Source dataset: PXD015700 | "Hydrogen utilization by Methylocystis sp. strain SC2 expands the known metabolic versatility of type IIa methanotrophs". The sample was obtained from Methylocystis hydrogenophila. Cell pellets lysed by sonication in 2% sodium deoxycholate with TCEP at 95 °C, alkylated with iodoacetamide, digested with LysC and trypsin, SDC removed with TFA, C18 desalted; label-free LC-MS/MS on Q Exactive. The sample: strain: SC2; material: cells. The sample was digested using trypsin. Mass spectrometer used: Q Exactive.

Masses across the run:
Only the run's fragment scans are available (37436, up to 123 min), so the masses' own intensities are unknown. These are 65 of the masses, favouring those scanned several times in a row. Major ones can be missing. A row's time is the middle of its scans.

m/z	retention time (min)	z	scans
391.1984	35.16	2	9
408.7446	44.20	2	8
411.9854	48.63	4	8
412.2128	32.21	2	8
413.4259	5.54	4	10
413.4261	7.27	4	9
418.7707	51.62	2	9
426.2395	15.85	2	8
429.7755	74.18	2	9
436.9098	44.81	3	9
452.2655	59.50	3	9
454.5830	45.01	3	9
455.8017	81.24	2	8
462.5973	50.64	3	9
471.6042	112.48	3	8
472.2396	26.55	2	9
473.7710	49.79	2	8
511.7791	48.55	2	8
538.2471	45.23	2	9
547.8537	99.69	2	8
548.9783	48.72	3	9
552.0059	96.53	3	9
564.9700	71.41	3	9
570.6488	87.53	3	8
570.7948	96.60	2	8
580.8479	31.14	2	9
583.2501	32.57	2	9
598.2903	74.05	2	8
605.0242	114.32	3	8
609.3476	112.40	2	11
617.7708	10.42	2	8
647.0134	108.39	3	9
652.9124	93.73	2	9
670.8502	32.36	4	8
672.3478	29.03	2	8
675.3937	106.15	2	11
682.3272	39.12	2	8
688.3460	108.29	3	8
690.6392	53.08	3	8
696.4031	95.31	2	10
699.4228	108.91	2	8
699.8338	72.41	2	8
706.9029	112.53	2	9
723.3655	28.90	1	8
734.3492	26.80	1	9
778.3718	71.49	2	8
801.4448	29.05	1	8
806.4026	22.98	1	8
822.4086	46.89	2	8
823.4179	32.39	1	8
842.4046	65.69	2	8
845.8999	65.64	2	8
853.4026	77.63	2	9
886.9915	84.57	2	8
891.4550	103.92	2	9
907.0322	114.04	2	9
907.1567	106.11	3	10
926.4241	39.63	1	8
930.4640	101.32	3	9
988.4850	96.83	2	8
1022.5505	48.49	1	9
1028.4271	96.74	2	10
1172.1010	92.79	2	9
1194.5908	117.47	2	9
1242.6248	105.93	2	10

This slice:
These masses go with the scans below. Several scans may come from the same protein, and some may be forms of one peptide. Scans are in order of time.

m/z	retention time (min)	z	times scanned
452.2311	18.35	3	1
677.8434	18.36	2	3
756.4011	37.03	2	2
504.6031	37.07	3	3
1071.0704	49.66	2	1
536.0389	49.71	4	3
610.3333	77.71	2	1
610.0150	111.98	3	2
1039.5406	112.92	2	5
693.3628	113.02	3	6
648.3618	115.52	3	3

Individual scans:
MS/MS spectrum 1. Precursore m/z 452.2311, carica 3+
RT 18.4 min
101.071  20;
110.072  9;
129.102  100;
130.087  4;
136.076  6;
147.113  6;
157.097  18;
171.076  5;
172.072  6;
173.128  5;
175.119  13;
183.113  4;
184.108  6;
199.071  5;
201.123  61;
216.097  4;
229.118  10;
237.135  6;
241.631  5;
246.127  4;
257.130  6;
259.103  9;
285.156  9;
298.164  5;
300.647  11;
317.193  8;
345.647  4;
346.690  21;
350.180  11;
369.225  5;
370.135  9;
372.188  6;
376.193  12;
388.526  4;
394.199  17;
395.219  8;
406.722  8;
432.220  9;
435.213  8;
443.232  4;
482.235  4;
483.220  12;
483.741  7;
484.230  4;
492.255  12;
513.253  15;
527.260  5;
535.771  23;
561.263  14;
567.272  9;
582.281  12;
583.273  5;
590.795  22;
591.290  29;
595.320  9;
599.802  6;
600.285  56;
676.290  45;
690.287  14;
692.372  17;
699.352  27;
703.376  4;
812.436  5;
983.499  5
Annotation: [(175.119, "y1 +R"), (376.193, "y3 +SN"), (513.253, "y4 +H"), (257.130, "y4^2+"), (600.285, "y5 +S"), (300.647, "y5^2+"), (699.352, "y6 +V"), (350.180, "y6^2+"), (812.436, "y7 +L"), (406.722, "y7^2+"), (983.499, "y9 +GN"), (492.255, "y9^2+"), (535.771, "y10^2+ +S"), (599.802, "y11^2+ +Q"), (157.097, "b2 +GV"), (285.156, "b3 +Q"), (372.188, "b4 +S"), (590.795, "b12^2+"), (483.741, "y9-NH3^2+"), (527.260, "y10-NH3^2+"), (591.290, "y11-NH3^2+"), (129.102, "a2"), (172.072, "internal GN"), (216.097, "internal QS"), (259.103, "internal SGN"), (101.071, "imm. Q"), (110.072, "imm. H")]
Best candidate: GVQSGNLVSHSNR (0.99)
Source protein: Large ribosomal subunit protein bL28 (rpmB, A0A3G8M5M3, Methylocystis rosea)

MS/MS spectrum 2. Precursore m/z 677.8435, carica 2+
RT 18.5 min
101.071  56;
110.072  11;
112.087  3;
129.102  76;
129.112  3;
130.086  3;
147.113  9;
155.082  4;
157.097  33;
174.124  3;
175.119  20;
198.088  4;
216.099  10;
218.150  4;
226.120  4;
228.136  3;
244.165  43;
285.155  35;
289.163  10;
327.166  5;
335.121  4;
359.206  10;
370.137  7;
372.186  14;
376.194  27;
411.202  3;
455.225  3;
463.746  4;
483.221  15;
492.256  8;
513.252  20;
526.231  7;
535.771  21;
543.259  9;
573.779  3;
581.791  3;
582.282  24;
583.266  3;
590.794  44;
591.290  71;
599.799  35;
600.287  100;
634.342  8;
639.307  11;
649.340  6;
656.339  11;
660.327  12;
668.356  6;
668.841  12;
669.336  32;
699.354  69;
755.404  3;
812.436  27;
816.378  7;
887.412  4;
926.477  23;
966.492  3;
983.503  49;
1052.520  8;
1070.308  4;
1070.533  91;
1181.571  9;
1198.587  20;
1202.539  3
Same neutral mass as scan 1, in a different charge state and at about the same time. Shared peaks include that scan's y4, y5, y6, y7, y9, y9^2+, y10^2+ and y11^2+.
Annotation: [(175.119, "y1 +R"), (289.163, "y2 +N"), (376.194, "y3 +S"), (513.252, "y4 +H"), (600.287, "y5 +S"), (699.354, "y6 +V"), (812.436, "y7 +L"), (926.477, "y8 +N"), (463.746, "y8^2+"), (983.503, "y9 +G"), (492.256, "y9^2+"), (1070.533, "y10 +S"), (535.771, "y10^2+"), (1198.587, "y11 +Q"), (599.799, "y11^2+"), (649.340, "y12^2+ +V"), (157.097, "b2 +GV"), (285.155, "b3 +Q"), (372.186, "b4 +S"), (543.259, "b6 +GN"), (656.339, "b7 +L"), (755.404, "b8 +V"), (590.794, "b12^2+"), (582.282, "y5-H2O"), (583.266, "y5-NH3"), (455.225, "y8-NH3^2+"), (1052.520, "y10-H2O"), (1181.571, "y11-NH3"), (591.290, "y11-NH3^2+"), (411.202, "b5-H2O"), (526.231, "b6-NH3"), (639.307, "b7-NH3"), (581.791, "b12-H2O^2+"), (129.102, "a2"), (668.841, "precursor-H2O^2+"), (669.336, "precursor-NH3^2+"), (198.088, "internal QS-H2O"), (216.099, "internal QS"), (228.136, "internal VQ"), (101.071, "imm. Q"), (110.072, "imm. H"), (112.087, "imm. R-NH3"), (129.112, "imm. R")]
Best candidate: GVQSGNLVSHSNR (0.99)
Source protein: Large ribosomal subunit protein bL28 (rpmB, A0A3G8M5M3, Methylocystis rosea)

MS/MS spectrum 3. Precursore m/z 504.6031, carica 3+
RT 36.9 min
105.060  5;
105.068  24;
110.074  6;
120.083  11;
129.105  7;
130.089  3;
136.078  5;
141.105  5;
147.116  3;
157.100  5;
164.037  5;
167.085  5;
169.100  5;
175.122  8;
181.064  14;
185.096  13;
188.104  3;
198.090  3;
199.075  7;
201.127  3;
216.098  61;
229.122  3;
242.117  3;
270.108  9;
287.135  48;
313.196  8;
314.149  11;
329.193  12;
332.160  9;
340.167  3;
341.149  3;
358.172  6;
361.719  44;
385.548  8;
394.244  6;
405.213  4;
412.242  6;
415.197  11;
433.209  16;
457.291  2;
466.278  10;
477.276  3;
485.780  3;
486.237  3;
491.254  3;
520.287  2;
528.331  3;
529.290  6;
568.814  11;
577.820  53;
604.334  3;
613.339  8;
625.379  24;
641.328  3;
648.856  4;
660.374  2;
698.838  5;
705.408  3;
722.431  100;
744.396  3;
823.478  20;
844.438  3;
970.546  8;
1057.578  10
Annotation: [(329.193, "y3 +PGR"), (457.291, "y4 +K"), (528.331, "y5 +A"), (625.379, "y6 +P"), (313.196, "y6^2+"), (722.431, "y7 +P"), (361.719, "y7^2+"), (823.478, "y8 +T"), (412.242, "y8^2+"), (970.546, "y9 +F"), (485.780, "y9^2+"), (1057.578, "y10 +S"), (529.290, "y10^2+"), (577.820, "y11^2+ +P"), (613.339, "y12^2+ +A"), (648.856, "y13^2+ +A"), (216.098, "b2 +SQ"), (287.135, "b3 +A"), (358.172, "b4 +A"), (705.408, "y7-NH3"), (520.287, "y10-H2O^2+"), (568.814, "y11-H2O^2+"), (604.334, "y12-H2O^2+"), (198.090, "b2-H2O"), (270.108, "b3-NH3"), (341.149, "b4-NH3"), (188.104, "a2"), (314.149, "internal PSF-H2O"), (332.160, "internal PSF"), (394.244, "internal PPAK"), (433.209, "internal PSFT")]
Best candidate: SQAAPSFTPPAKPGR (0.99)
Source protein: cysteine synthase (cysK, A0A3G8M5J6, Methylocystis rosea)

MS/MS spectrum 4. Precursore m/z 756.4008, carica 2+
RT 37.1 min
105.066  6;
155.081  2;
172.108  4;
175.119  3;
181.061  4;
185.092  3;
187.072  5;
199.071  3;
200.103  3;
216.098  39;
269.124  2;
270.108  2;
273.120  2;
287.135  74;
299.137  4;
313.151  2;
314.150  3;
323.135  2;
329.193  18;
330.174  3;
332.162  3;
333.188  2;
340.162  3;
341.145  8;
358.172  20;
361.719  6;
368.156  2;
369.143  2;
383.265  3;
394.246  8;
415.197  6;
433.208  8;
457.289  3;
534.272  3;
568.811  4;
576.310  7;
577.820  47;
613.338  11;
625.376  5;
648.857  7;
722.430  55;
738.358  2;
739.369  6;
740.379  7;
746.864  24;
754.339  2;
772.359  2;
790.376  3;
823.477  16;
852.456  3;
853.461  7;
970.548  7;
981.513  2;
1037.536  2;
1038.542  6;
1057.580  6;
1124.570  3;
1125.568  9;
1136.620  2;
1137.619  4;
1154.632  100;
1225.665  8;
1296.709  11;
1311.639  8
The same neutral mass as scan 3, at another charge and at about the same time. Shared peaks include scan 3's y7, y7^2+, y8, y9, y10, y11^2+, y12^2+ and y13^2+.
Annotation: [(175.119, "y1 +R"), (329.193, "y3 +PG"), (457.289, "y4 +K"), (625.376, "y6 +PA"), (722.430, "y7 +P"), (361.719, "y7^2+"), (823.477, "y8 +T"), (970.548, "y9 +F"), (1057.580, "y10 +S"), (1154.632, "y11 +P"), (577.820, "y11^2+"), (1225.665, "y12 +A"), (613.338, "y12^2+"), (1296.709, "y13 +A"), (648.857, "y13^2+"), (216.098, "b2 +SQ"), (287.135, "b3 +A"), (358.172, "b4 +A"), (790.376, "b8"), (1136.620, "y11-H2O"), (568.811, "y11-H2O^2+"), (199.071, "b2-NH3"), (269.124, "b3-H2O"), (270.108, "b3-NH3"), (340.162, "b4-H2O"), (341.145, "b4-NH3"), (772.359, "b8-H2O"), (155.081, "internal PG"), (172.108, "internal QA-CO"), (185.092, "internal PS"), (200.103, "internal QA"), (314.150, "internal PSF-H2O"), (332.162, "internal PSF"), (394.246, "internal PPAK"), (433.208, "internal PSFT")]
Best candidate: SQAAPSFTPPAKPGR (0.99)
Source protein: cysteine synthase (cysK, A0A3G8M5J6, Methylocystis rosea)

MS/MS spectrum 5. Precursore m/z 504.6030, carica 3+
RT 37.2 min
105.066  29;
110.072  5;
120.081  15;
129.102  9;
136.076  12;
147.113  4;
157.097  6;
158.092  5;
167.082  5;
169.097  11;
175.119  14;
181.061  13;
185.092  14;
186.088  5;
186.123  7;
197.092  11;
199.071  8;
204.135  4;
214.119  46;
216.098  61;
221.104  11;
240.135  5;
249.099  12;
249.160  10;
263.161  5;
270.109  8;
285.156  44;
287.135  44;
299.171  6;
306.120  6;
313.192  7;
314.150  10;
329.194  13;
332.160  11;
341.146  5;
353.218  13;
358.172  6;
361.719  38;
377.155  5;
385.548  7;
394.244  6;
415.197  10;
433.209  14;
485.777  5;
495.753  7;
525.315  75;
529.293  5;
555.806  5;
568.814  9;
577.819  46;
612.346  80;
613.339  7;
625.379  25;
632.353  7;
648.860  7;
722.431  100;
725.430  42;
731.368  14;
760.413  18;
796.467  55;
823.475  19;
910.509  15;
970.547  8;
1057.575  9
The same neutral mass as scan 4, at another charge and at about the same time. Shared peaks include that scan's y7, y7^2+, y8, y9, y10, y11^2+, y12^2+ and y13^2+.
Annotation: [(175.119, "y1 +R"), (329.194, "y3 +PG"), (625.379, "y6 +PAK"), (313.192, "y6^2+"), (722.431, "y7 +P"), (361.719, "y7^2+"), (823.475, "y8 +T"), (970.547, "y9 +F"), (485.777, "y9^2+"), (1057.575, "y10 +S"), (529.293, "y10^2+"), (577.819, "y11^2+ +P"), (613.339, "y12^2+ +A"), (648.860, "y13^2+ +A"), (216.098, "b2 +SQ"), (287.135, "b3 +A"), (358.172, "b4 +A"), (158.092, "y1-NH3"), (568.814, "y11-H2O^2+"), (199.071, "b2-NH3"), (270.109, "b3-NH3"), (341.146, "b4-NH3"), (157.097, "internal PS-CO"), (167.082, "internal PS-H2O"), (169.097, "internal AP"), (185.092, "internal PS"), (240.135, "internal AAP"), (314.150, "internal PSF-H2O"), (332.160, "internal PSF"), (394.244, "internal PPAK"), (433.209, "internal PSFT"), (120.081, "imm. F")]
Best candidate: SQAAPSFTPPAKPGR (0.99)
Source protein: cysteine synthase (cysK, A0A3G8M5J6, Methylocystis rosea)
Likely co-fragmented peptide: VNAISPGPVR (2+), giving b2 214.119, b3 285.156, y5 525.315, y6 612.346, y7 725.430, y8 796.467, y9 910.509

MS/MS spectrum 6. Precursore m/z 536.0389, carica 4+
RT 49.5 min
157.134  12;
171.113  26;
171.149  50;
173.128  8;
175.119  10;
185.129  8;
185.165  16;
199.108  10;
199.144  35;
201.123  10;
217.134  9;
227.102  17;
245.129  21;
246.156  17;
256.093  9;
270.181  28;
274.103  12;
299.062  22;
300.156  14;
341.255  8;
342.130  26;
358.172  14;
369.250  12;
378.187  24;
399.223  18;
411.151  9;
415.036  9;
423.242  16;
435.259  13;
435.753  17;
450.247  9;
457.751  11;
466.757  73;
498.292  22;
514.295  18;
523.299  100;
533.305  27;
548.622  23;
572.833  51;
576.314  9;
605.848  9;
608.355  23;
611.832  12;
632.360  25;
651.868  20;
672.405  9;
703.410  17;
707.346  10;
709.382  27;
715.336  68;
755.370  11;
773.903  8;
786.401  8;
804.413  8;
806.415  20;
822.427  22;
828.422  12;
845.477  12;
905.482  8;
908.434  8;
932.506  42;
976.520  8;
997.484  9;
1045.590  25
Annotation: [(845.477, "y8"), (423.242, "y8^2+"), (932.506, "y9 +S"), (466.757, "y9^2+"), (1045.590, "y10 +L"), (523.299, "y10^2+"), (572.833, "y11^2+ +V"), (608.355, "y12^2+ +A"), (651.868, "y13^2+ +S"), (709.382, "y14^2+ +D"), (773.903, "y15^2+ +E"), (822.427, "y16^2+ +P"), (548.622, "y16^3+"), (199.144, "b2 +VV"), (270.181, "b3 +A"), (369.250, "b4 +V"), (498.292, "b5 +E"), (997.484, "b10"), (457.751, "y9-H2O^2+"), (514.295, "y10-H2O^2+"), (908.434, "b9-H2O"), (171.149, "a2"), (341.255, "a4"), (171.113, "internal VA"), (173.128, "internal LS-CO"), (199.108, "internal EP-CO"), (201.123, "internal LS"), (227.102, "internal EP"), (256.093, "internal DSA-H2O"), (274.103, "internal DSA"), (300.156, "internal AVE"), (342.130, "internal PED"), (399.223, "internal VAVE")]
Best candidate: VVAVEPEDSAVLSGRPPGPHK (0.99)
Source protein: cysteine synthase (cysK, A0A3G8M5J6, Methylocystis rosea)

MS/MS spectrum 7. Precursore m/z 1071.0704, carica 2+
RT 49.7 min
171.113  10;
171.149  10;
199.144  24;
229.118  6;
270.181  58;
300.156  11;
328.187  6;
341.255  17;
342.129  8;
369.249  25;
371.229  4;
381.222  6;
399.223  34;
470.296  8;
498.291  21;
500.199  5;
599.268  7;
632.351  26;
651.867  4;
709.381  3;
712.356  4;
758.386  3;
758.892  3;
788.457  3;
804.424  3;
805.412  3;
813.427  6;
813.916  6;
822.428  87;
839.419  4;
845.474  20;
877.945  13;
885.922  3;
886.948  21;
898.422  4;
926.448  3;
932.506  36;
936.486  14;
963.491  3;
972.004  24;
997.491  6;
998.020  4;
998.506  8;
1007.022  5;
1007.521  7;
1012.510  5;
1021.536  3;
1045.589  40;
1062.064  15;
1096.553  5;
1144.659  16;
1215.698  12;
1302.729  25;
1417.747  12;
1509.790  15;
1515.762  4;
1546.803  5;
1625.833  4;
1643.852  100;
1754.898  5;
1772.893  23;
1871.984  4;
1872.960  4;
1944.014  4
Same neutral mass as scan 6, in a different charge state and at about the same time. The peaks in common include scan 6's b5, b10, y8, y9, y10, y13^2+, y14^2+ and y16^2+.
Annotation: [(381.222, "y3 +PHK"), (632.351, "y6 +PPG"), (788.457, "y7 +R"), (845.474, "y8 +G"), (932.506, "y9 +S"), (1045.589, "y10 +L"), (1144.659, "y11 +V"), (1215.698, "y12 +A"), (1302.729, "y13 +S"), (651.867, "y13^2+"), (1417.747, "y14 +D"), (709.381, "y14^2+"), (1546.803, "y15 +E"), (1643.852, "y16 +P"), (822.428, "y16^2+"), (1772.893, "y17 +E"), (886.948, "y17^2+"), (936.486, "y18^2+ +V"), (972.004, "y19^2+ +A"), (1021.536, "y20^2+ +V"), (199.144, "b2 +VV"), (270.181, "b3 +A"), (369.249, "b4 +V"), (498.291, "b5 +E"), (839.419, "b8 +PED"), (926.448, "b9 +S"), (997.491, "b10 +A"), (1096.553, "b11 +V"), (1509.790, "b15"), (998.020, "b20^2+"), (1625.833, "y16-H2O"), (813.427, "y16-H2O^2+"), (813.916, "y16-NH3^2+"), (1754.898, "y17-H2O"), (877.945, "y17-H2O^2+"), (963.491, "y19-NH3^2+"), (171.149, "a2"), (341.255, "a4"), (470.296, "a5"), (1062.064, "precursor-H2O^2+"), (171.113, "internal VA"), (229.118, "internal VE"), (300.156, "internal AVE"), (342.129, "internal PED"), (371.229, "internal SAVL"), (399.223, "internal VAVE"), (500.199, "internal PEDSA"), (599.268, "internal PEDSAV")]
Best candidate: VVAVEPEDSAVLSGRPPGPHK (0.99)
Source protein: cysteine synthase (cysK, A0A3G8M5J6, Methylocystis rosea)

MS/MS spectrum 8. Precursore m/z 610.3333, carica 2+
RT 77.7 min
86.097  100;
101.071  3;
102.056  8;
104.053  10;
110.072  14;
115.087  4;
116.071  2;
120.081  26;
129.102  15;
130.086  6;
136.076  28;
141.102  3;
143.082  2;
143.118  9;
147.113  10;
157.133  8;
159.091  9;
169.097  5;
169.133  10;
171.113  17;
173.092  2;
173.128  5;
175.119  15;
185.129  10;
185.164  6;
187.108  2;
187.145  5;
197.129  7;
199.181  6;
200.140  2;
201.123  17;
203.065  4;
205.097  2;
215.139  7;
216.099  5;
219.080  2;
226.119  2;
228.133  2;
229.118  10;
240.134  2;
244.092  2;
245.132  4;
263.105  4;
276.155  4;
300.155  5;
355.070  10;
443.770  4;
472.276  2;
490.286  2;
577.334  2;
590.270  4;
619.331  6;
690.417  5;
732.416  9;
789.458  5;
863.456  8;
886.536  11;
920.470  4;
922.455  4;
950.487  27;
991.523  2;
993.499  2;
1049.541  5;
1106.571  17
Annotation: [(147.113, "y1 +K"), (490.286, "y4 +SLE(me)"), (619.331, "y5 +E"), (732.416, "y6 +I"), (863.456, "y7 +M"), (950.487, "y8 +S"), (1049.541, "y9 +V"), (1106.571, "y10 +G"), (171.113, "b2 +IG"), (129.102, "y1-H2O"), (130.086, "y1-NH3"), (472.276, "y4-H2O"), (143.118, "a2"), (169.097, "internal VS-H2O"), (173.128, "internal SL-CO"), (187.108, "internal VS"), (201.123, "internal SL"), (219.080, "internal SM"), (245.132, "internal MI"), (86.097, "imm. L/I"), (102.056, "imm. E"), (104.053, "imm. M")]
Best candidate: IGVSMIESLE(me)K (0.30); or IGVSMIE(me)SLEK (0.20)
The fragments leave the site open.
Source protein: cysteine synthase (cysK, A0A3G8M5J6, Methylocystis rosea), if the peptide is right

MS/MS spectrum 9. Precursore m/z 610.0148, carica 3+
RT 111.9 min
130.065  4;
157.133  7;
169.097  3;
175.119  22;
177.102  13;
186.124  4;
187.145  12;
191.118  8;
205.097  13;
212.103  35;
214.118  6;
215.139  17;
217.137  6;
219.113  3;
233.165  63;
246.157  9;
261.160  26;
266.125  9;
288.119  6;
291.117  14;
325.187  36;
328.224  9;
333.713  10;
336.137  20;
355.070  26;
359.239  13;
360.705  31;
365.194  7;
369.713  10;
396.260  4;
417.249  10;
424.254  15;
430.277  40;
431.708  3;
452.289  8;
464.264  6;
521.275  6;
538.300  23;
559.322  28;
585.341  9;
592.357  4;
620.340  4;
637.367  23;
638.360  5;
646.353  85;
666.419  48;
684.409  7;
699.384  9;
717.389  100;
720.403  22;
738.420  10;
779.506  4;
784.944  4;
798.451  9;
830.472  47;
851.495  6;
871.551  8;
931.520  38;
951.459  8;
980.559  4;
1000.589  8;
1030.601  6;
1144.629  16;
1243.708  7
Annotation: [(175.119, "y1 +R"), (246.157, "y2 +A"), (359.239, "y3 +L"), (430.277, "y4 +A"), (559.322, "y5 +E"), (646.353, "y6 +S"), (717.389, "y7 +A"), (830.472, "y8 +L"), (931.520, "y9 +T"), (1030.601, "y10 +V"), (1144.629, "y11 +N"), (1243.708, "y12 +V"), (261.160, "b2 +FL"), (585.341, "b5 +PNL"), (684.409, "b6 +V"), (798.451, "b7 +N"), (699.384, "y7-H2O"), (980.559, "b9-H2O"), (233.165, "a2"), (186.124, "internal VN-CO"), (187.145, "internal TL-CO"), (212.103, "internal PN"), (214.118, "internal VN"), (215.139, "internal TL"), (288.119, "internal ASE"), (325.187, "internal LPN"), (424.254, "internal PNLV"), (538.300, "internal PNLVN"), (637.367, "internal PNLVNV")]
Best candidate: FLPNLVNVTLASEALAR (0.99)
Source protein: Large ribosomal subunit protein bL28 (rpmB, A0A3G8M5M3, Methylocystis rosea)

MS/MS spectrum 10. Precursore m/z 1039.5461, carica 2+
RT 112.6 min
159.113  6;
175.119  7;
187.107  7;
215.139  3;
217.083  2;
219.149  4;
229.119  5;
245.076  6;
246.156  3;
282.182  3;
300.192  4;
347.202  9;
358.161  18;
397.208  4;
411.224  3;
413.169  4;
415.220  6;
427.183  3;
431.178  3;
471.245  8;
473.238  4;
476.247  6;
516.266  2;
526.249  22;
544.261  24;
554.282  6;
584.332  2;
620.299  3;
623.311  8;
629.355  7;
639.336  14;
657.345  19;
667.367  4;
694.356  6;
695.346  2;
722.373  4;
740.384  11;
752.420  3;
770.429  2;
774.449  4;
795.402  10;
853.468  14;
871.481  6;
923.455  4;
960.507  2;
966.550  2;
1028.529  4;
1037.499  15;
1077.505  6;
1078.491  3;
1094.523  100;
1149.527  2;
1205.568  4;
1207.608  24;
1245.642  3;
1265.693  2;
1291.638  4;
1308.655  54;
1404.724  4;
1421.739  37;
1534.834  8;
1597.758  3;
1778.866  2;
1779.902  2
Annotation: [(175.119, "y1 +R"), (246.156, "y2 +A"), (347.202, "y3 +T"), (476.247, "y4 +E"), (623.311, "y5 +F"), (694.356, "y6 +A"), (795.402, "y7 +T"), (923.455, "y8 +Q"), (1037.499, "y9 +N"), (1094.523, "y10 +G"), (1207.608, "y11 +I"), (1308.655, "y12 +T"), (1421.739, "y13 +I"), (1534.834, "y14 +I"), (187.107, "b2 +SV"), (300.192, "b3 +I"), (415.220, "b4 +D"), (544.261, "b5 +E"), (657.345, "b6 +I"), (770.429, "b7 +I"), (871.481, "b8 +T"), (1077.505, "y10-NH3"), (1291.638, "y12-NH3"), (1404.724, "y13-NH3"), (282.182, "b3-H2O"), (397.208, "b4-H2O"), (526.249, "b5-H2O"), (639.336, "b6-H2O"), (752.420, "b7-H2O"), (853.468, "b8-H2O"), (966.550, "b9-H2O"), (159.113, "a2"), (516.266, "a5"), (629.355, "a6"), (215.139, "internal IT"), (217.083, "internal DE-CO"), (229.119, "internal ID"), (245.076, "internal DE"), (358.161, "internal IDE"), (471.245, "internal IDEI")]
Best candidate: SVIDEIITIGNQTAFETAR (0.90)
Source protein: cysteine synthase (cysK, A0A3G8M5J6, Methylocystis rosea)

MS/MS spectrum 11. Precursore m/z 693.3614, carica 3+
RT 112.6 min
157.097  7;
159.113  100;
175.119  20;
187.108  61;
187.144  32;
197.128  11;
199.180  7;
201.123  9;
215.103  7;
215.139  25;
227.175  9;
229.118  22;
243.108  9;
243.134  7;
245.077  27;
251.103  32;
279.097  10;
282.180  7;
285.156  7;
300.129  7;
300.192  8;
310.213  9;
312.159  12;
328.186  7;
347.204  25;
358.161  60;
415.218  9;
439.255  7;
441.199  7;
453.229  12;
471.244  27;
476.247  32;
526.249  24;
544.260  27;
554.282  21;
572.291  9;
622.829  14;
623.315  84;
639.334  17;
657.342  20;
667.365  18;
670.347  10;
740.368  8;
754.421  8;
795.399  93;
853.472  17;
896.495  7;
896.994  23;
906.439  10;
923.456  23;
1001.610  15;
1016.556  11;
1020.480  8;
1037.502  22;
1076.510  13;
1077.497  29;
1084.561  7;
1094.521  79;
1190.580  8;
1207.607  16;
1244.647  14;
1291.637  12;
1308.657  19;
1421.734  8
Same neutral mass as scan 10, in a different charge state and at about the same time. The peaks in common include that scan's y5, y7, y8, y9, y10, y11, y12 and y13.
Annotation: [(175.119, "y1 +R"), (347.204, "y3 +TA"), (476.247, "y4 +E"), (623.315, "y5 +F"), (312.159, "y5^2+"), (795.399, "y7 +TA"), (923.456, "y8 +Q"), (1037.502, "y9 +N"), (1094.521, "y10 +G"), (1207.607, "y11 +I"), (1308.657, "y12 +T"), (1421.734, "y13 +I"), (187.108, "b2 +SV"), (300.192, "b3 +I"), (415.218, "b4 +D"), (544.260, "b5 +E"), (657.342, "b6 +I"), (906.439, "y8-NH3"), (453.229, "y8-H2O^2+"), (1020.480, "y9-NH3"), (1076.510, "y10-H2O"), (1077.497, "y10-NH3"), (1190.580, "y11-NH3"), (1291.637, "y12-NH3"), (282.180, "b3-H2O"), (526.249, "b5-H2O"), (639.334, "b6-H2O"), (853.472, "b8-H2O"), (159.113, "a2"), (187.144, "internal IT-CO"), (197.128, "internal IT-H2O"), (199.180, "internal II-CO"), (201.123, "internal ID-CO"), (215.139, "internal IT"), (227.175, "internal II"), (229.118, "internal ID"), (243.108, "internal NQ"), (243.134, "internal EI"), (245.077, "internal DE"), (285.156, "internal IGN"), (300.129, "internal GNQ"), (328.186, "internal VID"), (358.161, "internal IDE"), (471.244, "internal IDEI")]
Best candidate: SVIDEIITIGNQTAFETAR (0.99)
Source protein: cysteine synthase (cysK, A0A3G8M5J6, Methylocystis rosea)

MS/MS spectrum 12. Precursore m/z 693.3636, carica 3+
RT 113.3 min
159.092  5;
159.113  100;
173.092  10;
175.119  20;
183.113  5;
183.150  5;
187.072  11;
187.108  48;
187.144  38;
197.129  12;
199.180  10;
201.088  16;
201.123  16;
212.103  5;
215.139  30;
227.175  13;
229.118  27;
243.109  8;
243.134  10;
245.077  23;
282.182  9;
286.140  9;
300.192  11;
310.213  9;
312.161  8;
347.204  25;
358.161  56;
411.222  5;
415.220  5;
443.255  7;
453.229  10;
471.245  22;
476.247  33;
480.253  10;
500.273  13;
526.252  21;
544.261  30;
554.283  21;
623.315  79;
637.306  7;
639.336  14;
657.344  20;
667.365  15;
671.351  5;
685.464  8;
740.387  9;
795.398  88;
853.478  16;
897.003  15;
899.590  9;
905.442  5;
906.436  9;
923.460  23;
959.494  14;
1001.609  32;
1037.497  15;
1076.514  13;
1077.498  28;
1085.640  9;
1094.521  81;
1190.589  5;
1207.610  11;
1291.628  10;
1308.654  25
The same precursor as scan 11. Recurring here: scan 11's y5, y5^2+, y7, y8, y9, y10, y11 and y12.
Annotation: [(175.119, "y1 +R"), (347.204, "y3 +TA"), (476.247, "y4 +E"), (623.315, "y5 +F"), (312.161, "y5^2+"), (795.398, "y7 +TA"), (923.460, "y8 +Q"), (1037.497, "y9 +N"), (1094.521, "y10 +G"), (1207.610, "y11 +I"), (1308.654, "y12 +T"), (187.108, "b2 +SV"), (300.192, "b3 +I"), (415.220, "b4 +D"), (544.261, "b5 +E"), (657.344, "b6 +I"), (905.442, "y8-H2O"), (906.436, "y8-NH3"), (453.229, "y8-H2O^2+"), (1076.514, "y10-H2O"), (1077.498, "y10-NH3"), (1190.589, "y11-NH3"), (1291.628, "y12-NH3"), (282.182, "b3-H2O"), (526.252, "b5-H2O"), (639.336, "b6-H2O"), (159.113, "a2"), (173.092, "internal TA"), (187.144, "internal IT-CO"), (197.129, "internal IT-H2O"), (199.180, "internal II-CO"), (201.123, "internal ID-CO"), (215.139, "internal IT"), (227.175, "internal II"), (229.118, "internal ID"), (243.109, "internal NQ"), (243.134, "internal EI"), (245.077, "internal DE"), (358.161, "internal IDE"), (471.245, "internal IDEI")]
Best candidate: SVIDEIITIGNQTAFETAR (0.99)
Source protein: cysteine synthase (cysK, A0A3G8M5J6, Methylocystis rosea)

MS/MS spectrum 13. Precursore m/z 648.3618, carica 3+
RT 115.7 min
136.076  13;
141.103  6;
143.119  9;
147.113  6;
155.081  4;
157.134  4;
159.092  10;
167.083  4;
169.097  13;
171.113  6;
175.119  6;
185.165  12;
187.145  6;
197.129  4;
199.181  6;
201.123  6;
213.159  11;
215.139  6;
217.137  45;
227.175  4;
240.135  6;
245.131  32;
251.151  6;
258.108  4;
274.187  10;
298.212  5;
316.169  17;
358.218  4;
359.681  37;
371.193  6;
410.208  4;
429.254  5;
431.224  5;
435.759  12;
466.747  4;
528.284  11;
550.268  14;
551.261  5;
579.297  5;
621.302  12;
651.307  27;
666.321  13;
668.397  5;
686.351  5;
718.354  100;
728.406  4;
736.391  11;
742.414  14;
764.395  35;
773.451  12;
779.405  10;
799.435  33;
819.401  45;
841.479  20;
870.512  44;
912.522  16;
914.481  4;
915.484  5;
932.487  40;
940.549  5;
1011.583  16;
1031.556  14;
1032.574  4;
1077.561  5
Annotation: -
Best candidate: no confident match

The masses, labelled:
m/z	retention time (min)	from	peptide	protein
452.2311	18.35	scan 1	GVQSGNLVSHSNR	rpmB
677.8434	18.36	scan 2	GVQSGNLVSHSNR	rpmB
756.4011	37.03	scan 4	SQAAPSFTPPAKPGR	cysK
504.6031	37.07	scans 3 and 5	SQAAPSFTPPAKPGR	cysK
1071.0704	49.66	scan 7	VVAVEPEDSAVLSGRPPGPHK	cysK
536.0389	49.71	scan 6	VVAVEPEDSAVLSGRPPGPHK	cysK
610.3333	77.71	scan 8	IGVSMIESLE(me)K (only a guess)	cysK, if the peptide is right
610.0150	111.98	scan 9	FLPNLVNVTLASEALAR	rpmB
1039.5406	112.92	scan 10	SVIDEIITIGNQTAFETAR	cysK
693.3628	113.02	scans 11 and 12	SVIDEIITIGNQTAFETAR	cysK
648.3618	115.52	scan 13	unknown	-

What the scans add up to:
- Scans 1, 2 and 9: 2 peptides of Large ribosomal subunit protein bL28 (rpmB, A0A3G8M5M3, Methylocystis rosea). These scans cover residues 11-23 and 29-45 of its 97 residues.
- Scans 3, 4, 5, 6, 7, 10, 11 and 12: 3 peptides of cysteine synthase (cysK, A0A3G8M5J6, Methylocystis rosea). These scans cover residues 2-16, 218-238 and 254-272 of its 327 residues. Scan 8 may belong here too.